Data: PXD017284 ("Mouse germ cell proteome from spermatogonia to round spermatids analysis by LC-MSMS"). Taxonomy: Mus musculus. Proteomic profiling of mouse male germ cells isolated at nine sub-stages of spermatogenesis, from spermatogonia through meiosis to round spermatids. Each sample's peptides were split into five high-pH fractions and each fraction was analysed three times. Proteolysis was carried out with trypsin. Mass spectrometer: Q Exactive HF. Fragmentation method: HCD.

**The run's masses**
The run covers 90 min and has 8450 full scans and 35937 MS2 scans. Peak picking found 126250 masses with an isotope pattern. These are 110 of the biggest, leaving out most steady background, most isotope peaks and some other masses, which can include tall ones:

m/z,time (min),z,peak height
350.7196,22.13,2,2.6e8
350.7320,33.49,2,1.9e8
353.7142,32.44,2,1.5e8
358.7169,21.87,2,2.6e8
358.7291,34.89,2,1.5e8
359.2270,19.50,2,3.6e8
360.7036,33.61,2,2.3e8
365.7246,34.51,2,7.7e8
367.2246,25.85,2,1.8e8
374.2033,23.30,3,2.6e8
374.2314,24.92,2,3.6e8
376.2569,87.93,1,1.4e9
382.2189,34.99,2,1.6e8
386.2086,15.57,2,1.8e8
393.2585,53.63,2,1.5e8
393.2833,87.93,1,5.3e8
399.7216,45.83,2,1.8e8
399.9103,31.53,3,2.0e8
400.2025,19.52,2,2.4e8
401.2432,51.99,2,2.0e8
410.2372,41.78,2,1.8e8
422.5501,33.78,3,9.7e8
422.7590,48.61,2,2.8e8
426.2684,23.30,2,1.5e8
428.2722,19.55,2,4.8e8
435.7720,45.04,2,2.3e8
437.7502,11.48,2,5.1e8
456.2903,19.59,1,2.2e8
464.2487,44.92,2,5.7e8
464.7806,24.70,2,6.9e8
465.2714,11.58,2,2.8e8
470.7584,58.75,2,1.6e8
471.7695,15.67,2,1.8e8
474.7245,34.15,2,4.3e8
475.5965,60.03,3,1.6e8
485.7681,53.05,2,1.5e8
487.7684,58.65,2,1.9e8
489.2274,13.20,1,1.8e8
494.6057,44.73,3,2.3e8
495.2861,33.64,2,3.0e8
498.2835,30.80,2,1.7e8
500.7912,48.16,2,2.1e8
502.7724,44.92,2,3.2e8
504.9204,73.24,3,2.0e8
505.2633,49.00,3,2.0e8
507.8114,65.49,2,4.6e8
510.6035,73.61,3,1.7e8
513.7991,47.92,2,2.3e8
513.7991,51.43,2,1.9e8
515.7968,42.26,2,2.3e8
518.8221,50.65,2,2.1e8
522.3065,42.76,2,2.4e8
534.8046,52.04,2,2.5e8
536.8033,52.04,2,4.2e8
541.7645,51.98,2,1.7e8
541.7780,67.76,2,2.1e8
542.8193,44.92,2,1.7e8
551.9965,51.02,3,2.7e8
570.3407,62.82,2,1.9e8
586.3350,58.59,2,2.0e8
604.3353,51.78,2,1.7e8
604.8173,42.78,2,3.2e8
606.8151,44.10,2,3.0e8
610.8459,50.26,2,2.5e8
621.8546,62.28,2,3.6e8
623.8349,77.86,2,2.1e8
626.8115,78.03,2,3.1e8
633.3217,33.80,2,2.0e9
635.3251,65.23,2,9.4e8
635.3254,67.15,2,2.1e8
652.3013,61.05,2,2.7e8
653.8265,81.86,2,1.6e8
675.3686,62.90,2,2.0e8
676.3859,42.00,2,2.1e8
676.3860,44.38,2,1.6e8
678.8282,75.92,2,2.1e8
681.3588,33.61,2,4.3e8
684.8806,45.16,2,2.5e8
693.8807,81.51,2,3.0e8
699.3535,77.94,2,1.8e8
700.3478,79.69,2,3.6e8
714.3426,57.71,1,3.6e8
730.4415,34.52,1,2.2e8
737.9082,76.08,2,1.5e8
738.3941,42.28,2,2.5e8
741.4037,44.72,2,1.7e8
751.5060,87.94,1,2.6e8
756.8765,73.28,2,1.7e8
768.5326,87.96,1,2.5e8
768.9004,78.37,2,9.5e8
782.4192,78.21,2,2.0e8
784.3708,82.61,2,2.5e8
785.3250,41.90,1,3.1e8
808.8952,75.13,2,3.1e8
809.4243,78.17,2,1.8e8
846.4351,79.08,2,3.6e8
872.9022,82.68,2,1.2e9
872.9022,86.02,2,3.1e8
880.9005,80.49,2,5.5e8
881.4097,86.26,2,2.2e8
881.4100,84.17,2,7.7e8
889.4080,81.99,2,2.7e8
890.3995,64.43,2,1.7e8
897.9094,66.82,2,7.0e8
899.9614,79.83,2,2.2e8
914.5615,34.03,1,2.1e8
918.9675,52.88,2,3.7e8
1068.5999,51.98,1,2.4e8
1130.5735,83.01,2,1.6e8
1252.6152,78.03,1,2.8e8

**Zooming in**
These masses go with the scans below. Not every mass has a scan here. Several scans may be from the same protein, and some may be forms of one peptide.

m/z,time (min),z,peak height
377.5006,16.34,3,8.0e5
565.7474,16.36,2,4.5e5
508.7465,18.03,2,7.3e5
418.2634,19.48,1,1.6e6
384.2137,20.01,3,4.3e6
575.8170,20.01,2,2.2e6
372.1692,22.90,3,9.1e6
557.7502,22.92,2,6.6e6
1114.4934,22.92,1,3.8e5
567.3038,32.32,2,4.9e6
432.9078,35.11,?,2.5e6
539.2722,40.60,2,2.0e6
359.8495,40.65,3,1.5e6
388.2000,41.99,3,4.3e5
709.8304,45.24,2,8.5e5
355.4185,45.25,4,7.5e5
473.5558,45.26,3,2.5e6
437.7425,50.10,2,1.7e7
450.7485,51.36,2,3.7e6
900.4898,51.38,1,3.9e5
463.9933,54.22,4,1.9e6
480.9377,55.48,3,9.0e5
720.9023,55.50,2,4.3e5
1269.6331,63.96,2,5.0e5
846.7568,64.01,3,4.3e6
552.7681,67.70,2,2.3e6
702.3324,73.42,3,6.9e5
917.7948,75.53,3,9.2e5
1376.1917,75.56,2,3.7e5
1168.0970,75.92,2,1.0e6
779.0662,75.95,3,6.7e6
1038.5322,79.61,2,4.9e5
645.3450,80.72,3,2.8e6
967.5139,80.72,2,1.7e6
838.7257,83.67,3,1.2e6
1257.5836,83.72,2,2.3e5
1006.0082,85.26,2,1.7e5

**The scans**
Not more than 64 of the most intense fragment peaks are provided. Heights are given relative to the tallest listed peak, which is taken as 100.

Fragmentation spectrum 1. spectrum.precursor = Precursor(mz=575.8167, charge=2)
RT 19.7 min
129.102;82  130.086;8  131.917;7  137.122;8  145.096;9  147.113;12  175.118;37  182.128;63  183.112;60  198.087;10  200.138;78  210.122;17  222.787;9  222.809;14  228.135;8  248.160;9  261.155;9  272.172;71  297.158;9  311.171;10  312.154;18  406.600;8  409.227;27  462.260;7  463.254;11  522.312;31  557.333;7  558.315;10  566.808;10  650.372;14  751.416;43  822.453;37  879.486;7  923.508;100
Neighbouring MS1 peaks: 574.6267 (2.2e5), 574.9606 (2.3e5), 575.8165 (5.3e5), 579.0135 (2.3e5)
Ranking:
* QVTATQLHPR - near certain
Labelled peaks:
129.102;82[none]  130.086;8[none]  131.917;7[none]  137.122;8[none]  145.096;9[none]  147.113;12[none]  175.118;37[y1]  182.128;63[none]  183.112;60[none]  198.087;10[none]  200.138;78[a2]  210.122;17[b2-H2O]  222.787;9[none]  222.809;14[none]  228.135;8[b2]  248.160;9[none]  261.155;9[none]  272.172;71[y2]  297.158;9[none]  311.171;10[b3-H2O]  312.154;18[b3-NH3]  406.600;8[none]  409.227;27[y3]  462.260;7[y8^2]  463.254;11[none]  522.312;31[y4]  557.333;7[none]  558.315;10[none]  566.808;10[precursor-H2O^2]  650.372;14[y5]  751.416;43[y6]  822.453;37[y7]  879.486;7[none]  923.508;100[y8]

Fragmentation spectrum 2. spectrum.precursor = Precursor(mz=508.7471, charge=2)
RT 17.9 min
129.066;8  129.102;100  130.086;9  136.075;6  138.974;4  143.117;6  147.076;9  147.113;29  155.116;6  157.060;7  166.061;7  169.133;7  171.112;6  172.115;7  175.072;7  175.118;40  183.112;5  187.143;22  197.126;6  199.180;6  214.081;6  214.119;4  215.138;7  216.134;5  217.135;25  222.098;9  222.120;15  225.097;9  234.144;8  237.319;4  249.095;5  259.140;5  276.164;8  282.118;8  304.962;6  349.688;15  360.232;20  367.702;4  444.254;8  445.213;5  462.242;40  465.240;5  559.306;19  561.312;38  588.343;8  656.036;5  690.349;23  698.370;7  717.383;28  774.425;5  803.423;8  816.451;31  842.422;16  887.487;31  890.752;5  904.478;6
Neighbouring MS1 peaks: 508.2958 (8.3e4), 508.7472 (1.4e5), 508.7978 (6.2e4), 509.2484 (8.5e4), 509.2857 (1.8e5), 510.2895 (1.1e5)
Ranking:
* SSGSHVWTR - near certain
Labelled peaks:
129.066;8[none]  129.102;100[none]  130.086;9[none]  136.075;6[none]  138.974;4[none]  143.117;6[none]  147.076;9[a2]  147.113;29[none]  155.116;6[none]  157.060;7[b2-H2O]  166.061;7[none]  169.133;7[none]  171.112;6[none]  172.115;7[none]  175.072;7[b2]  175.118;40[y1]  183.112;5[none]  187.143;22[none]  197.126;6[none]  199.180;6[none]  214.081;6[b3-H2O]  214.119;4[none]  215.138;7[none]  216.134;5[none]  217.135;25[none]  222.098;9[none]  222.120;15[none]  225.097;9[none]  234.144;8[none]  237.319;4[none]  249.095;5[none]  259.140;5[y2-NH3]  276.164;8[y2]  282.118;8[GSH internal]  304.962;6[none]  349.688;15[y5^2]  360.232;20[none]  367.702;4[none]  444.254;8[none]  445.213;5[y3-NH3]  462.242;40[y3]  465.240;5[y8^2]  559.306;19[none]  561.312;38[y4]  588.343;8[none]  656.036;5[none]  690.349;23[none]  698.370;7[y5]  717.383;28[none]  774.425;5[none]  803.423;8[none]  816.451;31[none]  842.422;16[y7]  887.487;31[none]  890.752;5[none]  904.478;6[none]

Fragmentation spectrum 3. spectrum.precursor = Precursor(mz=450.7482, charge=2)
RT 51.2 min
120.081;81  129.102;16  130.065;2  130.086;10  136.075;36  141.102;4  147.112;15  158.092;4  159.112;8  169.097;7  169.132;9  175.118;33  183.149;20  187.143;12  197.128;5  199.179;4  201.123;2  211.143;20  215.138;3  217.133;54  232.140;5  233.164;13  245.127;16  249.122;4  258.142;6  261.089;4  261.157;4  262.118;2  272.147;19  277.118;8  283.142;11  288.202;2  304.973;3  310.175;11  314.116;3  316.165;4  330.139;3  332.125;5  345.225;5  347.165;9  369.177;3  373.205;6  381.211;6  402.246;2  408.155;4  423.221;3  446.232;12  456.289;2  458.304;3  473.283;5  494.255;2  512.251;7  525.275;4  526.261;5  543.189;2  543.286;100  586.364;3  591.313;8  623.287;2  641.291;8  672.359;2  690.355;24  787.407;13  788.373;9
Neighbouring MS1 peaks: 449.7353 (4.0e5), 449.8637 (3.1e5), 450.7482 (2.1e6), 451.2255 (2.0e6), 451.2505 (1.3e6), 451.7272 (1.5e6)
Ranking:
* LPFPVGDR - near certain
Labelled peaks:
120.081;81[immonium F]  129.102;16[none]  130.065;2[none]  130.086;10[none]  136.075;36[none]  141.102;4[none]  147.112;15[none]  158.092;4[y1-NH3]  159.112;8[none]  169.097;7[none]  169.132;9[PV-CO internal]  175.118;33[y1]  183.149;20[a2]  187.143;12[none]  197.128;5[PV internal]  199.179;4[none]  201.123;2[none]  211.143;20[b2]  215.138;3[none]  217.133;54[PF-CO internal]  232.140;5[none]  233.164;13[none]  245.127;16[PF internal]  249.122;4[none]  258.142;6[none]  261.089;4[none]  261.157;4[none]  262.118;2[none]  272.147;19[y5^2]  277.118;8[none]  283.142;11[none]  288.202;2[none]  304.973;3[none]  310.175;11[none]  314.116;3[none]  316.165;4[none]  330.139;3[y3-NH3]  332.125;5[none]  345.225;5[none]  347.165;9[y3]  369.177;3[PVGD internal]  373.205;6[none]  381.211;6[none]  402.246;2[none]  408.155;4[none]  423.221;3[none]  446.232;12[y4]  456.289;2[none]  458.304;3[none]  473.283;5[none]  494.255;2[none]  512.251;7[none]  525.275;4[y5-H2O]  526.261;5[y5-NH3]  543.189;2[none]  543.286;100[y5]  586.364;3[none]  591.313;8[none]  623.287;2[none]  641.291;8[none]  672.359;2[none]  690.355;24[y6]  787.407;13[y7]  788.373;9[none]

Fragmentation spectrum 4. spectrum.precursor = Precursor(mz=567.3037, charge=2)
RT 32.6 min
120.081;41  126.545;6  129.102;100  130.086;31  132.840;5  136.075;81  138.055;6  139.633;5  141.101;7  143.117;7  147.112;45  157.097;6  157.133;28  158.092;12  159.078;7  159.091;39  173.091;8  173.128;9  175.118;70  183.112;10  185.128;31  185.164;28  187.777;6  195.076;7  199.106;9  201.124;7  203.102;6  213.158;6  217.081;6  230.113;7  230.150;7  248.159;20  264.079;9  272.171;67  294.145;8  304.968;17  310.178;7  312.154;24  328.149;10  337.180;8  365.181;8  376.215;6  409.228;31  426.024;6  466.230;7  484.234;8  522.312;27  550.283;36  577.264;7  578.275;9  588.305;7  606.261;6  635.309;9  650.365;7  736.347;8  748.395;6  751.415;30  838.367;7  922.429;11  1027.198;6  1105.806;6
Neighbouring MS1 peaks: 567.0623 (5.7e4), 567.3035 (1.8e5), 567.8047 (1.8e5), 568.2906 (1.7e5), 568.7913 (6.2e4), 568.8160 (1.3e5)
Relative to scan 1, this peptide measures about 17.03 Da lighter. Recurring here: scan 1's y1, y2, y3, y4, y5 and y6.
Ranking:
* [Gln->pyro-Glu]-QVTATQLHPR - near certain
Labelled peaks:
120.081;41[none]  126.545;6[none]  129.102;100[none]  130.086;31[none]  132.840;5[none]  136.075;81[none]  138.055;6[none]  139.633;5[none]  141.101;7[none]  143.117;7[none]  147.112;45[none]  157.097;6[none]  157.133;28[none]  158.092;12[y1-NH3]  159.078;7[none]  159.091;39[none]  173.091;8[none]  173.128;9[none]  175.118;70[y1]  183.112;10[a2]  185.128;31[none]  185.164;28[none]  187.777;6[none]  195.076;7[none]  199.106;9[none]  201.124;7[none]  203.102;6[none]  213.158;6[none]  217.081;6[none]  230.113;7[none]  230.150;7[none]  248.159;20[none]  264.079;9[none]  272.171;67[y2]  294.145;8[b3-H2O]  304.968;17[none]  310.178;7[none]  312.154;24[b3]  328.149;10[none]  337.180;8[none]  365.181;8[b4-H2O]  376.215;6[y6^2]  409.228;31[y3]  426.024;6[none]  466.230;7[b5-H2O]  484.234;8[b5]  522.312;27[y4]  550.283;36[none]  577.264;7[none]  578.275;9[none]  588.305;7[none]  606.261;6[none]  635.309;9[none]  650.365;7[y5]  736.347;8[none]  748.395;6[none]  751.415;30[y6]  838.367;7[none]  922.429;11[none]  1027.198;6[none]  1105.806;6[none]

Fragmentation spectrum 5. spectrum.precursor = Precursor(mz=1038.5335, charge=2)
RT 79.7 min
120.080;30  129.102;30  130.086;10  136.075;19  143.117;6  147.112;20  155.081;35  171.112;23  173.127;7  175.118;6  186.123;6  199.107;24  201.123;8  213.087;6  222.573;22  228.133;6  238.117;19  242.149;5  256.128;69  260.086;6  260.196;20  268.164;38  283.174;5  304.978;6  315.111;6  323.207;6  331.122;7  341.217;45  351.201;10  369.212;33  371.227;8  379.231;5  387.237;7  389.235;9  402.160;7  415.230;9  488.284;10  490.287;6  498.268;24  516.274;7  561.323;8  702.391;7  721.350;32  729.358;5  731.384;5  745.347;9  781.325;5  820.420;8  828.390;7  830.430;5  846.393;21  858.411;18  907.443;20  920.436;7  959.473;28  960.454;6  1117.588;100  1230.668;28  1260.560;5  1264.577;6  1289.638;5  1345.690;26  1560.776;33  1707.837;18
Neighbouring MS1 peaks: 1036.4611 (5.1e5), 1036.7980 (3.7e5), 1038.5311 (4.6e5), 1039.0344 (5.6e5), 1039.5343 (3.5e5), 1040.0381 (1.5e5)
Ranking:
* TPGLFSQDLPLSVC[Carbamidomethyl]ATELK - near certain
Labelled peaks:
120.080;30[immonium F]  129.102;30[y1-H2O]  130.086;10[y1-NH3]  136.075;19[none]  143.117;6[none]  147.112;20[y1]  155.081;35[PG internal]  171.112;23[a2]  173.127;7[LS-CO internal]  175.118;6[none]  186.123;6[none]  199.107;24[b2]  201.123;8[LS internal]  213.087;6[none]  222.573;22[none]  228.133;6[a3]  238.117;19[b3-H2O]  242.149;5[none]  256.128;69[b3]  260.086;6[none]  260.196;20[y2]  268.164;38[PGL internal]  283.174;5[none]  304.978;6[none]  315.111;6[none]  323.207;6[none]  331.122;7[SQD internal]  341.217;45[a4]  351.201;10[b4-H2O]  369.212;33[b4]  371.227;8[y3-H2O]  379.231;5[none]  387.237;7[none]  389.235;9[y3]  402.160;7[none]  415.230;9[PGLF internal]  488.284;10[a5]  490.287;6[y4]  498.268;24[b5-H2O]  516.274;7[b5]  561.323;8[y5]  702.391;7[none]  721.350;32[y6]  729.358;5[none]  731.384;5[none]  745.347;9[none]  781.325;5[none]  820.420;8[y7]  828.390;7[b8-H2O]  830.430;5[none]  846.393;21[b8]  858.411;18[none]  907.443;20[y8]  920.436;7[none]  959.473;28[b9]  960.454;6[none]  1117.588;100[y10]  1230.668;28[y11]  1260.560;5[none]  1264.577;6[none]  1289.638;5[none]  1345.690;26[y12]  1560.776;33[y14]  1707.837;18[y15]

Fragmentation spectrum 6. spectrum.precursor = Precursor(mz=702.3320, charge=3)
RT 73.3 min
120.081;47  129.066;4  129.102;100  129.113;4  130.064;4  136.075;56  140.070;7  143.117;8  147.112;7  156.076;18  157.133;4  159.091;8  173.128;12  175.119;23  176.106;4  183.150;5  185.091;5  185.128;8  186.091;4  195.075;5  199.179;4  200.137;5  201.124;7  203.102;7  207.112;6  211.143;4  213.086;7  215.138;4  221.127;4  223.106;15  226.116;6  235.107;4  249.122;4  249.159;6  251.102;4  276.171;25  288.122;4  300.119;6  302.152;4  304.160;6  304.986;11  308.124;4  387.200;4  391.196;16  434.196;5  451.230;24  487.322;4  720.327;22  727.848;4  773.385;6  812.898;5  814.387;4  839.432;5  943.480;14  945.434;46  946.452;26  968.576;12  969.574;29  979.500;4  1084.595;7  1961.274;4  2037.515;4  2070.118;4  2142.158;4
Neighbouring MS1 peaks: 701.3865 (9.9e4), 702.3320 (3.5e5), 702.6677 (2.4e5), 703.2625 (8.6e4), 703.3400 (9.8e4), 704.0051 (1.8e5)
Ranking:
* ETSYGLSFFKPQPGN[Deamidated]FER - very likely
Labelled peaks:
120.081;47[immonium F]  129.066;4[none]  129.102;100[none]  129.113;4[immonium R]  130.064;4[none]  136.075;56[immonium Y]  140.070;7[none]  143.117;8[none]  147.112;7[none]  156.076;18[none]  157.133;4[none]  159.091;8[none]  173.128;12[none]  175.119;23[y1]  176.106;4[none]  183.150;5[none]  185.091;5[none]  185.128;8[none]  186.091;4[none]  195.075;5[none]  199.179;4[none]  200.137;5[none]  201.124;7[none]  203.102;7[a2]  207.112;6[none]  211.143;4[none]  213.086;7[b2-H2O]  215.138;4[none]  221.127;4[none]  223.106;15[none]  226.116;6[y3^2]  235.107;4[none]  249.122;4[none]  249.159;6[none]  251.102;4[none]  276.171;25[none]  288.122;4[none]  300.119;6[b3-H2O]  302.152;4[none]  304.160;6[y2]  304.986;11[none]  308.124;4[SYG internal]  387.200;4[none]  391.196;16[none]  434.196;5[y3-NH3]  451.230;24[y3]  487.322;4[none]  720.327;22[y6]  727.848;4[y12^2]  773.385;6[none]  812.898;5[y14^2]  814.387;4[none]  839.432;5[none]  943.480;14[none]  945.434;46[y8]  946.452;26[none]  968.576;12[none]  969.574;29[none]  979.500;4[none]  1084.595;7[none]  1961.274;4[none]  2037.515;4[none]  2070.118;4[none]  2142.158;4[none]

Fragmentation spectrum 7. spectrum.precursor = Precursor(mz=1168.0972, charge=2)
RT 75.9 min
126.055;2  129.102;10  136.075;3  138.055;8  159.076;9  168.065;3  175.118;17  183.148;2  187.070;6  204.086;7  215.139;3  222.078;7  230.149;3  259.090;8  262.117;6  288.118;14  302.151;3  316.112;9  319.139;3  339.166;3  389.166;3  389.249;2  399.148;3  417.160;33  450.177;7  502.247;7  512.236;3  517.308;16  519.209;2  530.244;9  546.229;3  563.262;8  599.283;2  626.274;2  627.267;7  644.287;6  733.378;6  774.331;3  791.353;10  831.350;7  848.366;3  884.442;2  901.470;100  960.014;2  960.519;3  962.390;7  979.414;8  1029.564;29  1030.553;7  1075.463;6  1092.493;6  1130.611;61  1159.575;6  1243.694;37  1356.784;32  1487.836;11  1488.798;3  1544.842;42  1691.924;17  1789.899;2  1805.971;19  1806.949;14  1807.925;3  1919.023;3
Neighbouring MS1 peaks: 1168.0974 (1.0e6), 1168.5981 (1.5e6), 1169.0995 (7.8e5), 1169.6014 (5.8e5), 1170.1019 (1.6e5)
Ranking:
* TGEEINFGMLITKPASEGATLR - near certain
Labelled peaks:
126.055;2[none]  129.102;10[none]  136.075;3[none]  138.055;8[none]  159.076;9[b2]  168.065;3[none]  175.118;17[y1]  183.148;2[none]  187.070;6[GE internal]  204.086;7[none]  215.139;3[IT internal]  222.078;7[none]  230.149;3[TK internal]  259.090;8[EE internal]  262.117;6[NF internal]  288.118;14[b3]  302.151;3[GML internal]  316.112;9[GEE internal]  319.139;3[NFG internal]  339.166;3[none]  389.166;3[a4]  389.249;2[y3]  399.148;3[b4-H2O]  417.160;33[b4]  450.177;7[NFGM internal]  502.247;7[a5]  512.236;3[b5-H2O]  517.308;16[y5]  519.209;2[none]  530.244;9[b5]  546.229;3[none]  563.262;8[none]  599.283;2[none]  626.274;2[b6-H2O]  627.267;7[b6-NH3]  644.287;6[b6]  733.378;6[y7]  774.331;3[b7-NH3]  791.353;10[b7]  831.350;7[b8-NH3]  848.366;3[b8]  884.442;2[y9-NH3]  901.470;100[y9]  960.014;2[y18^2]  960.519;3[y18^2 isotope]  962.390;7[b9-NH3]  979.414;8[b9]  1029.564;29[y10]  1030.553;7[none]  1075.463;6[b10-NH3]  1092.493;6[b10]  1130.611;61[y11]  1159.575;6[precursor-NH3^2]  1243.694;37[y12]  1356.784;32[y13]  1487.836;11[y14]  1488.798;3[none]  1544.842;42[y15]  1691.924;17[y16]  1789.899;2[none]  1805.971;19[y17]  1806.949;14[none]  1807.925;3[none]  1919.023;3[y18]

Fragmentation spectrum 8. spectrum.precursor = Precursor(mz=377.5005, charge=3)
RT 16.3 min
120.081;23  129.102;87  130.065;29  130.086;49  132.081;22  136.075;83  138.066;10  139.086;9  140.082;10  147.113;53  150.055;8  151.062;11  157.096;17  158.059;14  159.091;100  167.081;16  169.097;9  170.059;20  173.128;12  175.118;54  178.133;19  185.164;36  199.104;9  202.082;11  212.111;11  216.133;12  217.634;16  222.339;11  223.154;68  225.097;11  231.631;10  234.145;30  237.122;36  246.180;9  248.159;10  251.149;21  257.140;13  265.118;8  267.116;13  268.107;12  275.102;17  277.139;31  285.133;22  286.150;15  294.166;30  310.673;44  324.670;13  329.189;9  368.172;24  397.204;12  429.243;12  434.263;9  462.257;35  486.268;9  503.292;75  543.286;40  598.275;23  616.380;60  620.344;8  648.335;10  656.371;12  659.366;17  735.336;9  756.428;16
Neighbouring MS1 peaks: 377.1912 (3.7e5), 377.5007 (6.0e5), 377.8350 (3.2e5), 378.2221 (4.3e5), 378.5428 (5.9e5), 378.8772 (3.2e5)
Ranking:
* TM[Oxidation]FHSNYSK - near certain
Labelled peaks:
120.081;23[immonium F]  129.102;87[y1-H2O]  130.065;29[none]  130.086;49[y1-NH3]  132.081;22[none]  136.075;83[immonium Y]  138.066;10[none]  139.086;9[none]  140.082;10[none]  147.113;53[y1]  150.055;8[none]  151.062;11[none]  157.096;17[none]  158.059;14[none]  159.091;100[none]  167.081;16[none]  169.097;9[none]  170.059;20[none]  173.128;12[none]  175.118;54[none]  178.133;19[none]  185.164;36[none]  199.104;9[y3^2]  202.082;11[none]  212.111;11[none]  216.133;12[y2-H2O]  217.634;16[none]  222.339;11[none]  223.154;68[none]  225.097;11[none]  231.631;10[none]  234.145;30[y2]  237.122;36[none]  246.180;9[none]  248.159;10[none]  251.149;21[none]  257.140;13[none]  265.118;8[none]  267.116;13[b4^2]  268.107;12[none]  275.102;17[none]  277.139;31[none]  285.133;22[none]  286.150;15[none]  294.166;30[none]  310.673;44[none]  324.670;13[none]  329.189;9[none]  368.172;24[y6^2]  397.204;12[y3]  429.243;12[none]  434.263;9[none]  462.257;35[none]  486.268;9[none]  503.292;75[none]  543.286;40[none]  598.275;23[y5]  616.380;60[none]  620.344;8[none]  648.335;10[none]  656.371;12[none]  659.366;17[none]  735.336;9[y6]  756.428;16[none]

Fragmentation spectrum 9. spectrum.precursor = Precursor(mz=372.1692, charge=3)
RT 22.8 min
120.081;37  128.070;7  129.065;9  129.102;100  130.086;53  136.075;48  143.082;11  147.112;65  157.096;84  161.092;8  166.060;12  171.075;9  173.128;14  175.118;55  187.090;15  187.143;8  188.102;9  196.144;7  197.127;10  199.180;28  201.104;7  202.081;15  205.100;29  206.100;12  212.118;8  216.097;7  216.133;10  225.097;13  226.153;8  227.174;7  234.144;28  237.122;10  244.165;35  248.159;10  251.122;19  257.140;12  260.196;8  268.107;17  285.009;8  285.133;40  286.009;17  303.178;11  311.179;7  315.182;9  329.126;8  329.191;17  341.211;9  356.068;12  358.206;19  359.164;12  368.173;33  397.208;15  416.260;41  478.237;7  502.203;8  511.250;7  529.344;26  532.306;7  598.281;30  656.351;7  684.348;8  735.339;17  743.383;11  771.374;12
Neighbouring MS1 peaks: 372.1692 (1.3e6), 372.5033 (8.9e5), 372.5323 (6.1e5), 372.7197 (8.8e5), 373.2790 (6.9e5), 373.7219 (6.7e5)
Relative to scan 8, the neutral mass is about 15.99 Da lighter. Recurring here: scan 8's y1, y2, y3, y5, y6 and y6^2.
Ranking:
* TMFHSNYSK - near certain
Labelled peaks:
120.081;37[immonium F]  128.070;7[none]  129.065;9[none]  129.102;100[y1-H2O]  130.086;53[y1-NH3]  136.075;48[immonium Y]  143.082;11[none]  147.112;65[y1]  157.096;84[none]  161.092;8[none]  166.060;12[none]  171.075;9[none]  173.128;14[none]  175.118;55[none]  187.090;15[none]  187.143;8[none]  188.102;9[none]  196.144;7[none]  197.127;10[none]  199.180;28[none]  201.104;7[none]  202.081;15[none]  205.100;29[a2]  206.100;12[none]  212.118;8[none]  216.097;7[none]  216.133;10[y2-H2O]  225.097;13[none]  226.153;8[none]  227.174;7[none]  234.144;28[y2]  237.122;10[none]  244.165;35[none]  248.159;10[none]  251.122;19[none]  257.140;12[none]  260.196;8[none]  268.107;17[none]  285.009;8[none]  285.133;40[none]  286.009;17[none]  303.178;11[none]  311.179;7[none]  315.182;9[none]  329.126;8[none]  329.191;17[none]  341.211;9[none]  356.068;12[none]  358.206;19[none]  359.164;12[y6-H2O^2]  368.173;33[y6^2]  397.208;15[y3]  416.260;41[none]  478.237;7[none]  502.203;8[HSNY internal]  511.250;7[y4]  529.344;26[none]  532.306;7[none]  598.281;30[y5]  656.351;7[none]  684.348;8[none]  735.339;17[y6]  743.383;11[none]  771.374;12[none]

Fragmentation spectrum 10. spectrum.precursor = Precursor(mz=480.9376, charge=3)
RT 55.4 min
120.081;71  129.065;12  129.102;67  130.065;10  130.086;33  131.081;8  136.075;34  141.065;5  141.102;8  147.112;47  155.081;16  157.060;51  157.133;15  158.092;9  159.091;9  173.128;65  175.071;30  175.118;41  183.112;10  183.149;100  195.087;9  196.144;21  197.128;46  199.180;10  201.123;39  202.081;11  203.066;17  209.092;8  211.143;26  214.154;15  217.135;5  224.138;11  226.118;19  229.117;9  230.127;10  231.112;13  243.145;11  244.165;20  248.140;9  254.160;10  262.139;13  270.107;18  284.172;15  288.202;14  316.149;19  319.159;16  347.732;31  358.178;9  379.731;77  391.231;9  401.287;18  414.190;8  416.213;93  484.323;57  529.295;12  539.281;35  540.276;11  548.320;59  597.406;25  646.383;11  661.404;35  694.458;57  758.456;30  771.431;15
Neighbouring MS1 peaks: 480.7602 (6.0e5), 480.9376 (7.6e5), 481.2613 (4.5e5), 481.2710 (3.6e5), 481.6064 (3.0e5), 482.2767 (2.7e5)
Ranking:
* QLSLDINKLPGDK - near certain
Labelled peaks:
120.081;71[none]  129.065;12[none]  129.102;67[y1-H2O]  130.065;10[none]  130.086;33[y1-NH3]  131.081;8[none]  136.075;34[none]  141.065;5[none]  141.102;8[none]  147.112;47[y1]  155.081;16[none]  157.060;51[none]  157.133;15[none]  158.092;9[none]  159.091;9[none]  173.128;65[none]  175.071;30[none]  175.118;41[none]  183.112;10[none]  183.149;100[none]  195.087;9[none]  196.144;21[none]  197.128;46[none]  199.180;10[none]  201.123;39[none]  202.081;11[none]  203.066;17[none]  209.092;8[none]  211.143;26[none]  214.154;15[a2]  217.135;5[none]  224.138;11[b2-H2O]  226.118;19[none]  229.117;9[none]  230.127;10[none]  231.112;13[none]  243.145;11[none]  244.165;20[none]  248.140;9[none]  254.160;10[none]  262.139;13[y2]  270.107;18[none]  284.172;15[none]  288.202;14[none]  316.149;19[none]  319.159;16[y3]  347.732;31[none]  358.178;9[none]  379.731;77[none]  391.231;9[none]  401.287;18[none]  414.190;8[none]  416.213;93[y4]  484.323;57[none]  529.295;12[y5]  539.281;35[b5-H2O]  540.276;11[none]  548.320;59[none]  597.406;25[none]  646.383;11[none]  661.404;35[none]  694.458;57[none]  758.456;30[none]  771.431;15[y7]

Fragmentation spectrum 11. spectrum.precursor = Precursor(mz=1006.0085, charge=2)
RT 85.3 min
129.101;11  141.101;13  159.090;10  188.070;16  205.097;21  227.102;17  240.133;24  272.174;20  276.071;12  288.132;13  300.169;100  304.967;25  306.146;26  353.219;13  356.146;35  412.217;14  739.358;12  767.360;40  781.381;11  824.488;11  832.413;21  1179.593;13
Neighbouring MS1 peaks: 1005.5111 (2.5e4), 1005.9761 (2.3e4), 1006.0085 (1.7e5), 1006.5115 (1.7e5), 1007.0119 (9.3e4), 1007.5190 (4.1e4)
Ranking:
* IWIPEEPSQVPAALSSTW - toss-up
Labelled peaks:
129.101;11[none]  141.101;13[none]  159.090;10[immonium W]  188.070;16[none]  205.097;21[y1]  227.102;17[PE internal]  240.133;24[PAA internal]  272.174;20[a2]  276.071;12[none]  288.132;13[y2-H2O]  300.169;100[b2]  304.967;25[none]  306.146;26[y2]  353.219;13[PAAL internal]  356.146;35[PEE internal]  412.217;14[PSQV internal]  739.358;12[none]  767.360;40[none]  781.381;11[none]  824.488;11[none]  832.413;21[y8]  1179.593;13[b10]

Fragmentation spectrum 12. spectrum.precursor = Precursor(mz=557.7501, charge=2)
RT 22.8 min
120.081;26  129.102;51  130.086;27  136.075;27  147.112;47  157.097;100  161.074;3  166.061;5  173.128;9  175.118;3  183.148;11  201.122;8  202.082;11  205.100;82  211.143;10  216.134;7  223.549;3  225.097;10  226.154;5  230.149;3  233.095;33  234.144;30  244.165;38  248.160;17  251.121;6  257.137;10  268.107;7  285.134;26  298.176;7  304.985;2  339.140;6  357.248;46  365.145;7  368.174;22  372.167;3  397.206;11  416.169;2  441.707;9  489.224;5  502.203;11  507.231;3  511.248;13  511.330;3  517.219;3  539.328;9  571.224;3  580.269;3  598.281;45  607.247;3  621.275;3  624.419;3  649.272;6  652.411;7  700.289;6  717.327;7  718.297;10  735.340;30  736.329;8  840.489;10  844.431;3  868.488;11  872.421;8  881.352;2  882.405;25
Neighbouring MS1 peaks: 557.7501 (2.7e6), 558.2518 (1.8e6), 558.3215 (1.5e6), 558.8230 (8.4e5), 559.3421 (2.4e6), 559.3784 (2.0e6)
Same neutral mass as scan 9, in a different charge state and at about the same time. Shared peaks include scan 9's y1, y2, y3, y4, y5, y6 and y6^2.
Ranking:
* TMFHSNYSK - near certain
Labelled peaks:
120.081;26[immonium F]  129.102;51[y1-H2O]  130.086;27[y1-NH3]  136.075;27[immonium Y]  147.112;47[y1]  157.097;100[none]  161.074;3[none]  166.061;5[none]  173.128;9[none]  175.118;3[none]  183.148;11[none]  201.122;8[none]  202.082;11[SN internal]  205.100;82[a2]  211.143;10[none]  216.134;7[y2-H2O]  223.549;3[none]  225.097;10[HS internal]  226.154;5[none]  230.149;3[none]  233.095;33[b2]  234.144;30[y2]  244.165;38[none]  248.160;17[none]  251.121;6[none]  257.137;10[FH-CO internal]  268.107;7[none]  285.134;26[FH internal]  298.176;7[none]  304.985;2[none]  339.140;6[HSN internal]  357.248;46[none]  365.145;7[SNY internal]  368.174;22[y6^2]  372.167;3[FHS internal]  397.206;11[y3]  416.169;2[none]  441.707;9[y7^2]  489.224;5[a4]  502.203;11[HSNY internal]  507.231;3[y8^2]  511.248;13[y4]  511.330;3[none]  517.219;3[b4]  539.328;9[none]  571.224;3[none]  580.269;3[y5-H2O]  598.281;45[y5]  607.247;3[none]  621.275;3[none]  624.419;3[none]  649.272;6[none]  652.411;7[none]  700.289;6[b6-H2O]  717.327;7[y6-H2O]  718.297;10[b6]  735.340;30[y6]  736.329;8[none]  840.489;10[none]  844.431;3[none]  868.488;11[none]  872.421;8[none]  881.352;2[b7]  882.405;25[y7]

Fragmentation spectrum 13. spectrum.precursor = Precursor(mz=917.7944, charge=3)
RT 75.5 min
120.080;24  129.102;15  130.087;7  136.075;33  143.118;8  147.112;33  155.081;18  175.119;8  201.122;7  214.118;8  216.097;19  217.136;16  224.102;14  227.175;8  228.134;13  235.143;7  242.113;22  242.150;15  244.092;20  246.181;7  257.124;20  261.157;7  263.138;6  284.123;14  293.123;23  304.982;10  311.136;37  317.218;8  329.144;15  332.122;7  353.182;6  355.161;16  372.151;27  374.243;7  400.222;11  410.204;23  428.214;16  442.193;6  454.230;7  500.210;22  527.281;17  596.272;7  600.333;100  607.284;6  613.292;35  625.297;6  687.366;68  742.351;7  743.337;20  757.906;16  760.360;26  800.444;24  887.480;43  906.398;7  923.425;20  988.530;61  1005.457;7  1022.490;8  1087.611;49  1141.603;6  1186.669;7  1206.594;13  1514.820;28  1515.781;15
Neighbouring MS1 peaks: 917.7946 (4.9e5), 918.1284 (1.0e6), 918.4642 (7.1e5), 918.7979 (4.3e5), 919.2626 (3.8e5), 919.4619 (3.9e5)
Ranking:
* NEQQLFYVSQPGSSVVTSLSPGEAVK - near certain
Labelled peaks:
120.080;24[immonium F]  129.102;15[y1-H2O]  130.087;7[y1-NH3]  136.075;33[immonium Y]  143.118;8[none]  147.112;33[y1]  155.081;18[PG internal]  175.119;8[none]  201.122;7[VT internal]  214.118;8[none]  216.097;19[a2]  217.136;16[none]  224.102;14[PGS-H2O internal]  227.175;8[none]  228.134;13[none]  235.143;7[YV-CO internal]  242.113;22[PGS internal]  242.150;15[QL internal]  244.092;20[b2]  246.181;7[y2]  257.124;20[QQ internal]  261.157;7[LF internal]  263.138;6[YV internal]  284.123;14[PGE internal]  293.123;23[none]  304.982;10[none]  311.136;37[FY internal]  317.218;8[y3]  329.144;15[PGSS internal]  332.122;7[none]  353.182;6[none]  355.161;16[PGEA internal]  372.151;27[b3]  374.243;7[none]  400.222;11[none]  410.204;23[FYV internal]  428.214;16[PGSSV internal]  442.193;6[none]  454.230;7[PGEAV internal]  500.210;22[b4]  527.281;17[PGSSVV internal]  596.272;7[b5-NH3]  600.333;100[y6]  607.284;6[none]  613.292;35[b5]  625.297;6[none]  687.366;68[y7]  742.351;7[b6-H2O]  743.337;20[b6-NH3]  757.906;16[y16^2]  760.360;26[b6]  800.444;24[y8]  887.480;43[y9]  906.398;7[b7-NH3]  923.425;20[b7]  988.530;61[y10]  1005.457;7[b8-NH3]  1022.490;8[b8]  1087.611;49[none]  1141.603;6[none]  1186.669;7[y12]  1206.594;13[none]  1514.820;28[none]  1515.781;15[none]

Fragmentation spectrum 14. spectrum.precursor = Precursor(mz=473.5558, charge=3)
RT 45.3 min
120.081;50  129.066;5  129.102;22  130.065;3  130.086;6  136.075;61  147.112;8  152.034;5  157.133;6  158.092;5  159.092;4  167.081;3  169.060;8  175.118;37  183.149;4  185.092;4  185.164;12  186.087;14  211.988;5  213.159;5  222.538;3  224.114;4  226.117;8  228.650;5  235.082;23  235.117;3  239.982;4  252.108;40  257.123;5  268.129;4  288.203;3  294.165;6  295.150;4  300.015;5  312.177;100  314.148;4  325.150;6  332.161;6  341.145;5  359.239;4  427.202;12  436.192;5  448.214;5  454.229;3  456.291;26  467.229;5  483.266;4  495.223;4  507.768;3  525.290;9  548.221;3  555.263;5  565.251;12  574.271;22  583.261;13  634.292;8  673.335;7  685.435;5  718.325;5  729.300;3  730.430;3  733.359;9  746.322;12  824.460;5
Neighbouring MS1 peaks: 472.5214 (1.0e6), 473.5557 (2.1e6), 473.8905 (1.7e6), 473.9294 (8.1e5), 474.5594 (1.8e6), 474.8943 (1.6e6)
Ranking:
* NHPSFYVFN[Deamidated]HR - near certain
Labelled peaks:
120.081;50[immonium F]  129.066;5[none]  129.102;22[none]  130.065;3[none]  130.086;6[none]  136.075;61[immonium Y]  147.112;8[none]  152.034;5[none]  157.133;6[none]  158.092;5[y1-NH3]  159.092;4[none]  167.081;3[PS-H2O internal]  169.060;8[none]  175.118;37[y1]  183.149;4[none]  185.092;4[PS internal]  185.164;12[none]  186.087;14[none]  211.988;5[none]  213.159;5[none]  222.538;3[none]  224.114;4[a2]  226.117;8[none]  228.650;5[none]  235.082;23[b2-NH3]  235.117;3[HP internal]  239.982;4[none]  252.108;40[b2]  257.123;5[none]  268.129;4[none]  288.203;3[none]  294.165;6[y2-H2O]  295.150;4[y2-NH3]  300.015;5[none]  312.177;100[y2]  314.148;4[PSF-H2O internal]  325.150;6[none]  332.161;6[PSF internal]  341.145;5[none]  359.239;4[none]  427.202;12[y3]  436.192;5[b4]  448.214;5[none]  454.229;3[none]  456.291;26[none]  467.229;5[none]  483.266;4[none]  495.223;4[PSFY internal]  507.768;3[none]  525.290;9[none]  548.221;3[none]  555.263;5[a5]  565.251;12[b5-H2O]  574.271;22[y4]  583.261;13[b5]  634.292;8[none]  673.335;7[y5]  685.435;5[none]  718.325;5[a6]  729.300;3[b6-NH3]  730.430;3[none]  733.359;9[none]  746.322;12[b6]  824.460;5[none]

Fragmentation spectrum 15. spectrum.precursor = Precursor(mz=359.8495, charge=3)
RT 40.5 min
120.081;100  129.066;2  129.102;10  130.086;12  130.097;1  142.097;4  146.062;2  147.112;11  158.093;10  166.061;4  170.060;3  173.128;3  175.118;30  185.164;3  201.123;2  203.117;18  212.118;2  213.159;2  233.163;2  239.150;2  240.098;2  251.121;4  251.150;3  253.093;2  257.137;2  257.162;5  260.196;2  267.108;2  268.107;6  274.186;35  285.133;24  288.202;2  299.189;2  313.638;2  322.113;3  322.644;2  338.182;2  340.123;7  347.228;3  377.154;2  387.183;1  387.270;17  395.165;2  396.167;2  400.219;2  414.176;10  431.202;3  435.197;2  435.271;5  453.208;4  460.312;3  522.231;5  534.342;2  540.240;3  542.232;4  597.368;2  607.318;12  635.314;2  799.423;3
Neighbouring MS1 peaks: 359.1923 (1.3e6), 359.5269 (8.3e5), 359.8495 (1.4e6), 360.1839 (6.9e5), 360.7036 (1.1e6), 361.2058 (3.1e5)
Ranking:
* FMSDHLSIK - near certain
Labelled peaks:
120.081;100[immonium F]  129.066;2[none]  129.102;10[y1-H2O]  130.086;12[y1-NH3]  130.097;1[none]  142.097;4[none]  146.062;2[none]  147.112;11[y1]  158.093;10[none]  166.061;4[none]  170.060;3[none]  173.128;3[none]  175.118;30[none]  185.164;3[none]  201.123;2[none]  203.117;18[none]  212.118;2[none]  213.159;2[none]  233.163;2[none]  239.150;2[none]  240.098;2[none]  251.121;4[a2]  251.150;3[none]  253.093;2[none]  257.137;2[none]  257.162;5[none]  260.196;2[y2]  267.108;2[none]  268.107;6[none]  274.186;35[none]  285.133;24[none]  288.202;2[none]  299.189;2[y5^2]  313.638;2[none]  322.113;3[SDH-H2O internal]  322.644;2[none]  338.182;2[HLS internal]  340.123;7[SDH internal]  347.228;3[y3]  377.154;2[none]  387.183;1[none]  387.270;17[none]  395.165;2[none]  396.167;2[none]  400.219;2[y7^2]  414.176;10[none]  431.202;3[none]  435.197;2[none]  435.271;5[none]  453.208;4[SDHL internal]  460.312;3[y4]  522.231;5[none]  534.342;2[none]  540.240;3[none]  542.232;4[none]  597.368;2[y5]  607.318;12[none]  635.314;2[none]  799.423;3[y7]
Probable co-eluting peptide: FHEQFIVR (3+), giving y1 = 175.118 | y2 = 274.186 | b2 = 285.133 | y3 = 387.270 | b3 = 414.176 | y4 = 534.342 | b4 = 542.232

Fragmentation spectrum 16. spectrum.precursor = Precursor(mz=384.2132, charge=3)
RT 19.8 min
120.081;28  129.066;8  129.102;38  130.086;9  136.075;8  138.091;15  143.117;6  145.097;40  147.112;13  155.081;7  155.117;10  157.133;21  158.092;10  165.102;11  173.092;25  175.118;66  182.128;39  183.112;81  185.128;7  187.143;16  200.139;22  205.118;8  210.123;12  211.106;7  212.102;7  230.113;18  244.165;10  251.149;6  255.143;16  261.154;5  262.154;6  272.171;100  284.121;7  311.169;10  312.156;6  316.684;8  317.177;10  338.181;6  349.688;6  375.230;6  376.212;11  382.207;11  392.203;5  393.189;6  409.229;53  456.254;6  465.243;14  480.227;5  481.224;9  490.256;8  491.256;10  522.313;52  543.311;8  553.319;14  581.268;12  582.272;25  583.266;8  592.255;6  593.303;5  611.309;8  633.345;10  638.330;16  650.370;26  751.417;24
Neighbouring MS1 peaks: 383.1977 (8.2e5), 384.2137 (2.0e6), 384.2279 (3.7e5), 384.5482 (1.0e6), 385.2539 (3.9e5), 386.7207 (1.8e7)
The same neutral mass as scan 1, in a different charge state and at about the same time. Shared peaks include that scan's y1, y2, y3, y4, y5 and y6.
Ranking:
* QVTATQLHPR - near certain
Labelled peaks:
120.081;28[none]  129.066;8[none]  129.102;38[none]  130.086;9[none]  136.075;8[none]  138.091;15[none]  143.117;6[none]  145.097;40[TA-CO internal]  147.112;13[none]  155.081;7[TA-H2O internal]  155.117;10[none]  157.133;21[none]  158.092;10[y1-NH3]  165.102;11[none]  173.092;25[TA internal]  175.118;66[y1]  182.128;39[none]  183.112;81[none]  185.128;7[none]  187.143;16[none]  200.139;22[a2]  205.118;8[y3^2]  210.123;12[b2-H2O]  211.106;7[b2-NH3]  212.102;7[TQ-H2O internal]  230.113;18[TQ internal]  244.165;10[none]  251.149;6[LH internal]  255.143;16[y2-NH3]  261.154;5[none]  262.154;6[none]  272.171;100[y2]  284.121;7[none]  311.169;10[b3-H2O]  312.156;6[b3-NH3]  316.684;8[none]  317.177;10[y5-NH3^2]  338.181;6[none]  349.688;6[none]  375.230;6[none]  376.212;11[y6^2]  382.207;11[b4-H2O]  392.203;5[y3-NH3]  393.189;6[none]  409.229;53[y3]  456.254;6[none]  465.243;14[none]  480.227;5[none]  481.224;9[none]  490.256;8[none]  491.256;10[none]  522.313;52[y4]  543.311;8[none]  553.319;14[none]  581.268;12[none]  582.272;25[none]  583.266;8[none]  592.255;6[none]  593.303;5[none]  611.309;8[b6-H2O]  633.345;10[y5-NH3]  638.330;16[none]  650.370;26[y5]  751.417;24[y6]

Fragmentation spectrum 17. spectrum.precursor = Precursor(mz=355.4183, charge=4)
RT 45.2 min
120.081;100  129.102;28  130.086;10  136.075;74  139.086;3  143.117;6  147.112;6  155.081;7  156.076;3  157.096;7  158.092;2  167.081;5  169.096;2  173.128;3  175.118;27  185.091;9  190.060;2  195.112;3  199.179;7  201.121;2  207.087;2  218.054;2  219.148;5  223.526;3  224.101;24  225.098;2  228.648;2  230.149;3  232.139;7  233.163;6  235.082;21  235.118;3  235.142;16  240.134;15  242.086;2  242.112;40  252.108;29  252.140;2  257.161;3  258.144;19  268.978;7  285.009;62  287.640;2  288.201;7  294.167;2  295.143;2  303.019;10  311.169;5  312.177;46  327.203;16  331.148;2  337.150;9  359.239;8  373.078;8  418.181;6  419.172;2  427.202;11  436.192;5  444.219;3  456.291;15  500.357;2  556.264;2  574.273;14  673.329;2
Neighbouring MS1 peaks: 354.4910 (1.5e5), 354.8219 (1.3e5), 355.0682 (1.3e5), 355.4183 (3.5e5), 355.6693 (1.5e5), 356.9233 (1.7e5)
The same neutral mass as scan 14, at another charge and at about the same time. Shared peaks include scan 14's b2, b4, y1, y2, y3 and y4.
Ranking:
* NHPSFYVFN[Deamidated]HR - near certain
Labelled peaks:
120.081;100[immonium F]  129.102;28[none]  130.086;10[none]  136.075;74[immonium Y]  139.086;3[none]  143.117;6[none]  147.112;6[none]  155.081;7[none]  156.076;3[none]  157.096;7[PS-CO internal]  158.092;2[y1-NH3]  167.081;5[PS-H2O internal]  169.096;2[none]  173.128;3[none]  175.118;27[y1]  185.091;9[PS internal]  190.060;2[none]  195.112;3[none]  199.179;7[none]  201.121;2[none]  207.087;2[none]  218.054;2[none]  219.148;5[none]  223.526;3[none]  224.101;24[none]  225.098;2[none]  228.648;2[none]  230.149;3[none]  232.139;7[none]  233.163;6[none]  235.082;21[b2-NH3]  235.118;3[HP internal]  235.142;16[none]  240.134;15[none]  242.086;2[none]  242.112;40[none]  252.108;29[b2]  252.140;2[none]  257.161;3[none]  258.144;19[none]  268.978;7[none]  285.009;62[none]  287.640;2[y4^2]  288.201;7[none]  294.167;2[y2-H2O]  295.143;2[none]  303.019;10[none]  311.169;5[none]  312.177;46[y2]  327.203;16[none]  331.148;2[b3-H2O]  337.150;9[none]  359.239;8[none]  373.078;8[none]  418.181;6[b4-H2O]  419.172;2[b4-NH3]  427.202;11[y3]  436.192;5[b4]  444.219;3[none]  456.291;15[none]  500.357;2[none]  556.264;2[y4-H2O]  574.273;14[y4]  673.329;2[none]

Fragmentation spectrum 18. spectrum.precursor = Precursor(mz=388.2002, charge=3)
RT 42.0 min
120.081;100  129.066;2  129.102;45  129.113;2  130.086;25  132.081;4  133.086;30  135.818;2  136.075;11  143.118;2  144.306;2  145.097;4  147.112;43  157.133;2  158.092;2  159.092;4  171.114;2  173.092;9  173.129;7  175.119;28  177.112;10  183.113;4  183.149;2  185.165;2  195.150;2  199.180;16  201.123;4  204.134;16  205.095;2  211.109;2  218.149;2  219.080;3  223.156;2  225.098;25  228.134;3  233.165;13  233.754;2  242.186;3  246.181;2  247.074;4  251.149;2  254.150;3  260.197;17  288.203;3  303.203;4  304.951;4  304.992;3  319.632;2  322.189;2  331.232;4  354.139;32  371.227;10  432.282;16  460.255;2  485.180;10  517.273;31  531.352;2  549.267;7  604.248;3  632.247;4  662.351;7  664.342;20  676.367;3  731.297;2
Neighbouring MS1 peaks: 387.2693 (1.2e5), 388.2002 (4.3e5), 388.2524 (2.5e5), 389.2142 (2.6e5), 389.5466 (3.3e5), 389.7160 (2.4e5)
Ranking:
* SHEMFVTAIK - near certain
Labelled peaks:
120.081;100[immonium F]  129.066;2[none]  129.102;45[y1-H2O]  129.113;2[none]  130.086;25[y1-NH3]  132.081;4[none]  133.086;30[none]  135.818;2[none]  136.075;11[none]  143.118;2[none]  144.306;2[none]  145.097;4[TA-CO internal]  147.112;43[y1]  157.133;2[none]  158.092;2[none]  159.092;4[none]  171.114;2[none]  173.092;9[TA internal]  173.129;7[VT-CO internal]  175.119;28[none]  177.112;10[none]  183.113;4[VT-H2O internal]  183.149;2[none]  185.165;2[none]  195.150;2[none]  199.180;16[none]  201.123;4[VT internal]  204.134;16[none]  205.095;2[none]  211.109;2[none]  218.149;2[none]  219.080;3[none]  223.156;2[none]  225.098;25[b2]  228.134;3[none]  233.165;13[none]  233.754;2[none]  242.186;3[y2-H2O]  246.181;2[none]  247.074;4[none]  251.149;2[none]  254.150;3[none]  260.197;17[y2]  288.203;3[none]  303.203;4[none]  304.951;4[none]  304.992;3[none]  319.632;2[none]  322.189;2[none]  331.232;4[y3]  354.139;32[b3]  371.227;10[none]  432.282;16[y4]  460.255;2[none]  485.180;10[b4]  517.273;31[none]  531.352;2[y5]  549.267;7[none]  604.248;3[none]  632.247;4[b5]  662.351;7[none]  664.342;20[none]  676.367;3[none]  731.297;2[none]

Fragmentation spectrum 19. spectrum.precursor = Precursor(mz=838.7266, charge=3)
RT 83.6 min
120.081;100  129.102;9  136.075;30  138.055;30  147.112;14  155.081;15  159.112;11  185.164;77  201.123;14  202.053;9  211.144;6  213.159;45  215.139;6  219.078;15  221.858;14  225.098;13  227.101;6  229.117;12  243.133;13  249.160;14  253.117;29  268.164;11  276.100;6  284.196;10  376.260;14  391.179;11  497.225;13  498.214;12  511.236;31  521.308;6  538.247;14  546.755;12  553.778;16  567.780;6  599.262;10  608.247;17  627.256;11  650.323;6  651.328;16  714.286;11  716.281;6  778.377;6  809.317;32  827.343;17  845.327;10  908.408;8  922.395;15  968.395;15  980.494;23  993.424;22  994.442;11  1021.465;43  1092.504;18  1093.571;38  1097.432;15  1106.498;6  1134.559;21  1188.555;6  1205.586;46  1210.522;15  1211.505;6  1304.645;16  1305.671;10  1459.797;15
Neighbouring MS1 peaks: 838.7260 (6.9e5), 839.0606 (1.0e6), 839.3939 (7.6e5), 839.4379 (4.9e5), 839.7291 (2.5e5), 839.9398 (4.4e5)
Ranking:
* LVADNHQQDLAVLESC[Carbamidomethyl]LHSMFS - near certain
Labelled peaks:
120.081;100[immonium F]  129.102;9[none]  136.075;30[none]  138.055;30[none]  147.112;14[none]  155.081;15[none]  159.112;11[none]  185.164;77[a2]  201.123;14[DL-CO internal]  202.053;9[none]  211.144;6[none]  213.159;45[b2]  215.139;6[LE-CO internal]  219.078;15[SM internal]  221.858;14[none]  225.098;13[HS internal]  227.101;6[none]  229.117;12[DL internal]  243.133;13[LE internal]  249.160;14[none]  253.117;29[y2]  268.164;11[none]  276.100;6[none]  284.196;10[b3]  376.260;14[none]  391.179;11[none]  497.225;13[none]  498.214;12[SC[Carbamidomethyl]LH internal]  511.236;31[b9^2]  521.308;6[none]  538.247;14[none]  546.755;12[none]  553.778;16[none]  567.780;6[b10^2]  599.262;10[none]  608.247;17[y5]  627.256;11[none]  650.323;6[b6]  651.328;16[none]  714.286;11[none]  716.281;6[none]  778.377;6[b7]  809.317;32[none]  827.343;17[none]  845.327;10[none]  908.408;8[none]  922.395;15[none]  968.395;15[y8]  980.494;23[none]  993.424;22[none]  994.442;11[none]  1021.465;43[b9]  1092.504;18[none]  1093.571;38[none]  1097.432;15[y9]  1106.498;6[none]  1134.559;21[b10]  1188.555;6[b11-NH3]  1205.586;46[b11]  1210.522;15[y10]  1211.505;6[none]  1304.645;16[b12]  1305.671;10[none]  1459.797;15[none]

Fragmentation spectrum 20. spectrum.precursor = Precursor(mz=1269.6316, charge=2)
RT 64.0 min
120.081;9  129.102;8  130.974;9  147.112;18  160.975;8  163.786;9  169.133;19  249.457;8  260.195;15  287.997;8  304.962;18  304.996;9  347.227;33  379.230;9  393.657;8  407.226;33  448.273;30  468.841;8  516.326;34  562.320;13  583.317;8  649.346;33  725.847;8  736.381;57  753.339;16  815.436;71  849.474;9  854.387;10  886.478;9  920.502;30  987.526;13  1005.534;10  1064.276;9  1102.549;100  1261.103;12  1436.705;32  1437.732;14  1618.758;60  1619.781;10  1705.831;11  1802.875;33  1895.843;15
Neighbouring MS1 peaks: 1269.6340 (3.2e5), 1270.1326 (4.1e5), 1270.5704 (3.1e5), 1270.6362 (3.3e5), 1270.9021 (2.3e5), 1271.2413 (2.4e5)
Ranking:
* VLFRPSDATN[Deamidated]SSNLDALSSNTSLK - near certain
Labelled peaks:
120.081;9[immonium F]  129.102;8[y1-H2O]  130.974;9[none]  147.112;18[y1]  160.975;8[none]  163.786;9[none]  169.133;19[none]  249.457;8[none]  260.195;15[y2]  287.997;8[none]  304.962;18[none]  304.996;9[none]  347.227;33[y3]  379.230;9[none]  393.657;8[none]  407.226;33[none]  448.273;30[y4]  468.841;8[none]  516.326;34[b4]  562.320;13[y5]  583.317;8[none]  649.346;33[y6]  725.847;8[none]  736.381;57[y7]  753.339;16[none]  815.436;71[b7]  849.474;9[y8]  854.387;10[none]  886.478;9[b8]  920.502;30[y9]  987.526;13[b9]  1005.534;10[none]  1064.276;9[none]  1102.549;100[b10]  1261.103;12[precursor-NH3^2]  1436.705;32[y14]  1437.732;14[none]  1618.758;60[b15]  1619.781;10[none]  1705.831;11[y17-H2O]  1802.875;33[b17]  1895.843;15[none]

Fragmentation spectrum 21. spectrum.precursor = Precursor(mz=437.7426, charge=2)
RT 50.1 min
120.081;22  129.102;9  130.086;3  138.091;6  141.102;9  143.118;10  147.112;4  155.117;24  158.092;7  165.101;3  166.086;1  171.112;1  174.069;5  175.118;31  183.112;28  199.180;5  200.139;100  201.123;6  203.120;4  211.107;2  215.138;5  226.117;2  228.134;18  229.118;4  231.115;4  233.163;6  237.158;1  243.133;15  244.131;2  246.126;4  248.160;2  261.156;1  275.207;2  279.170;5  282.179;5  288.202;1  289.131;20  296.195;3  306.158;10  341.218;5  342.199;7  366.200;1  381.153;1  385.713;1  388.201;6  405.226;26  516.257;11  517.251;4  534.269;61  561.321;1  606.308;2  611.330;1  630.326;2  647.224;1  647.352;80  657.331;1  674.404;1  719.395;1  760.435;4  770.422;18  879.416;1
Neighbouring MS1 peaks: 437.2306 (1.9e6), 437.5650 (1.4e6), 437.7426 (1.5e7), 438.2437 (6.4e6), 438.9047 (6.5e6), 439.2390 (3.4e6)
Ranking:
* NLIEVMR - near certain
Labelled peaks:
120.081;22[none]  129.102;9[none]  130.086;3[none]  138.091;6[none]  141.102;9[none]  143.118;10[none]  147.112;4[none]  155.117;24[none]  158.092;7[y1-NH3]  165.101;3[none]  166.086;1[none]  171.112;1[none]  174.069;5[none]  175.118;31[y1]  183.112;28[none]  199.180;5[none]  200.139;100[a2]  201.123;6[EV-CO internal]  203.120;4[VM-CO internal]  211.107;2[b2-NH3]  215.138;5[IE-CO internal]  226.117;2[none]  228.134;18[b2]  229.118;4[EV internal]  231.115;4[VM internal]  233.163;6[none]  237.158;1[none]  243.133;15[IE internal]  244.131;2[none]  246.126;4[none]  248.160;2[none]  261.156;1[none]  275.207;2[none]  279.170;5[none]  282.179;5[none]  288.202;1[none]  289.131;20[y2-NH3]  296.195;3[none]  306.158;10[y2]  341.218;5[b3]  342.199;7[IEV internal]  366.200;1[none]  381.153;1[none]  385.713;1[none]  388.201;6[y3-NH3]  405.226;26[y3]  516.257;11[y4-H2O]  517.251;4[none]  534.269;61[y4]  561.321;1[none]  606.308;2[none]  611.330;1[none]  630.326;2[y5-NH3]  647.224;1[none]  647.352;80[y5]  657.331;1[none]  674.404;1[none]  719.395;1[none]  760.435;4[y6]  770.422;18[none]  879.416;1[none]

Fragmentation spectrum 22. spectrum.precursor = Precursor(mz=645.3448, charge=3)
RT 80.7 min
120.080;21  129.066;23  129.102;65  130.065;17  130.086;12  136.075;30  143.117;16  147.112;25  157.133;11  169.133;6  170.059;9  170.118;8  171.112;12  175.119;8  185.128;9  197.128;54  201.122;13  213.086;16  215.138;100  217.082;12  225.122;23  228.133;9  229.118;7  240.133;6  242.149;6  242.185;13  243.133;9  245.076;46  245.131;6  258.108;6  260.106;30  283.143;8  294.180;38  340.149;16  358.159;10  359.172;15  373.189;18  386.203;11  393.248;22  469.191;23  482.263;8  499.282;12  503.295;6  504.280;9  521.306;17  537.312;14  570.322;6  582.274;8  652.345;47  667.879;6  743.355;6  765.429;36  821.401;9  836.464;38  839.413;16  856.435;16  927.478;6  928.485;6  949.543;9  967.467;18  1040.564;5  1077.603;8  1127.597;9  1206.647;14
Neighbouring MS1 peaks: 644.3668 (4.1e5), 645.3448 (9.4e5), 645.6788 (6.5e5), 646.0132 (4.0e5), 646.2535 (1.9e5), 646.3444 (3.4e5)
Ranking:
* EIDELKEQLAIMQVFK - near certain
Labelled peaks:
120.080;21[immonium F]  129.066;23[none]  129.102;65[y1-H2O]  130.065;17[none]  130.086;12[y1-NH3]  136.075;30[none]  143.117;16[none]  147.112;25[y1]  157.133;11[LA-CO internal]  169.133;6[none]  170.059;9[none]  170.118;8[none]  171.112;12[none]  175.119;8[none]  185.128;9[LA internal]  197.128;54[y3^2]  201.122;13[ID-CO internal]  213.086;16[none]  215.138;100[a2]  217.082;12[DE-CO internal]  225.122;23[b2-H2O]  228.133;9[QV internal]  229.118;7[ID internal]  240.133;6[none]  242.149;6[QL internal]  242.185;13[LK internal]  243.133;9[b2]  245.076;46[DE internal]  245.131;6[IM internal]  258.108;6[EQ internal]  260.106;30[MQ internal]  283.143;8[none]  294.180;38[y2]  340.149;16[b3-H2O]  358.159;10[b3]  359.172;15[MQV internal]  373.189;18[IMQ internal]  386.203;11[KEQ internal]  393.248;22[y3]  469.191;23[b4-H2O]  482.263;8[none]  499.282;12[LKEQ internal]  503.295;6[y4-H2O]  504.280;9[y4-NH3]  521.306;17[y4]  537.312;14[none]  570.322;6[none]  582.274;8[b5-H2O]  652.345;47[y5]  667.879;6[y11^2]  743.355;6[none]  765.429;36[y6]  821.401;9[none]  836.464;38[y7]  839.413;16[b7-H2O]  856.435;16[none]  927.478;6[none]  928.485;6[none]  949.543;9[y8]  967.467;18[b8-H2O]  1040.564;5[none]  1077.603;8[y9]  1127.597;9[none]  1206.647;14[y10]

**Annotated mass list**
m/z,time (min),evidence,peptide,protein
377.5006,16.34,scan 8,TM[Oxidation]FHSNYSK,Predicted gene 1140 (A2BH01)
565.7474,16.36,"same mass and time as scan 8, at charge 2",TM[Oxidation]FHSNYSK,Predicted gene 1140 (A2BH01)
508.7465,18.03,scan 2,SSGSHVWTR,Cecr2
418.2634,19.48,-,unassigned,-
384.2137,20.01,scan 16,QVTATQLHPR,Predicted gene 4779 (A0A1B0GR91)
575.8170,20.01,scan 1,QVTATQLHPR,Predicted gene 4779 (A0A1B0GR91)
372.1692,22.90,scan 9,TMFHSNYSK,Predicted gene 1140 (A2BH01)
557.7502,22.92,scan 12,TMFHSNYSK,Predicted gene 1140 (A2BH01)
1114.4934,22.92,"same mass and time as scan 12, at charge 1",TMFHSNYSK,Predicted gene 1140 (A2BH01)
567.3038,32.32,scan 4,[Gln->pyro-Glu]-QVTATQLHPR,Predicted gene 4779 (A0A1B0GR91)
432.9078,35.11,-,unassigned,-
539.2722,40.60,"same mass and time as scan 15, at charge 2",FMSDHLSIK,Cecr2
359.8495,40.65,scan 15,FMSDHLSIK,Cecr2
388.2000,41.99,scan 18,SHEMFVTAIK,Arfgef2
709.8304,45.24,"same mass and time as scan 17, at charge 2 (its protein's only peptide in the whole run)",NHPSFYVFN[Deamidated]HR,Mmgt1 (rests on one peptide)
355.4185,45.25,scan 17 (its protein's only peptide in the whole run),NHPSFYVFN[Deamidated]HR,Mmgt1 (rests on one peptide)
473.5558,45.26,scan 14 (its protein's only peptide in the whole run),NHPSFYVFN[Deamidated]HR,Mmgt1 (rests on one peptide)
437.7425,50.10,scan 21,NLIEVMR,Samm50
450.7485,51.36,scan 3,LPFPVGDR,Predicted gene 4779 (A0A1B0GR91)
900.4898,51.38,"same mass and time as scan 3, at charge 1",LPFPVGDR,Predicted gene 4779 (A0A1B0GR91)
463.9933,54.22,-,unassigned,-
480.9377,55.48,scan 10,QLSLDINKLPGDK,Brdt
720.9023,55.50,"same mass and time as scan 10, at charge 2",QLSLDINKLPGDK,Brdt
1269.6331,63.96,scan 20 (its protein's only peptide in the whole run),VLFRPSDATN[Deamidated]SSNLDALSSNTSLK,Mmgt1 (rests on one peptide)
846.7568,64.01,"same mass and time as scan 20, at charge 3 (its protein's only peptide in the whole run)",VLFRPSDATN[Deamidated]SSNLDALSSNTSLK,Mmgt1 (rests on one peptide)
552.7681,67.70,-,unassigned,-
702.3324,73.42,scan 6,ETSYGLSFFKPQPGN[Deamidated]FER,Samm50
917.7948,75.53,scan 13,NEQQLFYVSQPGSSVVTSLSPGEAVK,Mre11
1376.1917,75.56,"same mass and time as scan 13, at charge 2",NEQQLFYVSQPGSSVVTSLSPGEAVK,Mre11
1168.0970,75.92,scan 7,TGEEINFGMLITKPASEGATLR,Mre11
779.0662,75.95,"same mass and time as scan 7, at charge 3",TGEEINFGMLITKPASEGATLR,Mre11
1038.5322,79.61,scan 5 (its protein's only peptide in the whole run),TPGLFSQDLPLSVC[Carbamidomethyl]ATELK,Nudt17 (rests on one peptide)
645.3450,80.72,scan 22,EIDELKEQLAIMQVFK,Predicted gene 4779 (A0A1B0GR91)
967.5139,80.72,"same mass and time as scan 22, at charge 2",EIDELKEQLAIMQVFK,Predicted gene 4779 (A0A1B0GR91)
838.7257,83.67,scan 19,LVADNHQQDLAVLESC[Carbamidomethyl]LHSMFS,Predicted gene 1140 (A2BH01)
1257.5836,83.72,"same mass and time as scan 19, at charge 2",LVADNHQQDLAVLESC[Carbamidomethyl]LHSMFS,Predicted gene 1140 (A2BH01)
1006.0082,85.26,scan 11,IWIPEEPSQVPAALSSTW (uncertain),"Arfgef2, if the peptide is right"

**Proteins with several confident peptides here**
- Scans 1, 3, 4, 16 and 22: 3 peptides of Predicted gene 4779 (Gm4779, A0A1B0GR91). These scans cover residues 152-161, 514-521 and 540-555 of its 561 residues.
- Scans 2 and 15: 2 peptides of Chromatin remodeling regulator CECR2 (Cecr2, E9Q2Z1). These scans cover residues 305-313 and 548-556 of its 1453 residues.
- Scans 6 and 21: 2 peptides of Sorting and assembly machinery component 50 homolog (Samm50, Q8BGH2). These scans cover residues 75-81 and 169-186 of its 469 residues.
- Scans 7 and 13: 2 peptides of Double-strand break repair protein MRE11 (Mre11, Q61216). These scans cover residues 256-281 and 408-429 of its 706 residues.
- Scans 8, 9, 12 and 19: 2 peptides of Predicted gene 1140 (Gm14692, A2BH01). These scans cover residues 112-120 and 208-229 of its 229 residues.
- Scans 14, 17 and 20: 2 peptides of ER membrane protein complex subunit 5 (Mmgt1, Q8K273). These scans cover residues 86-96 and 99-122 of its 131 residues.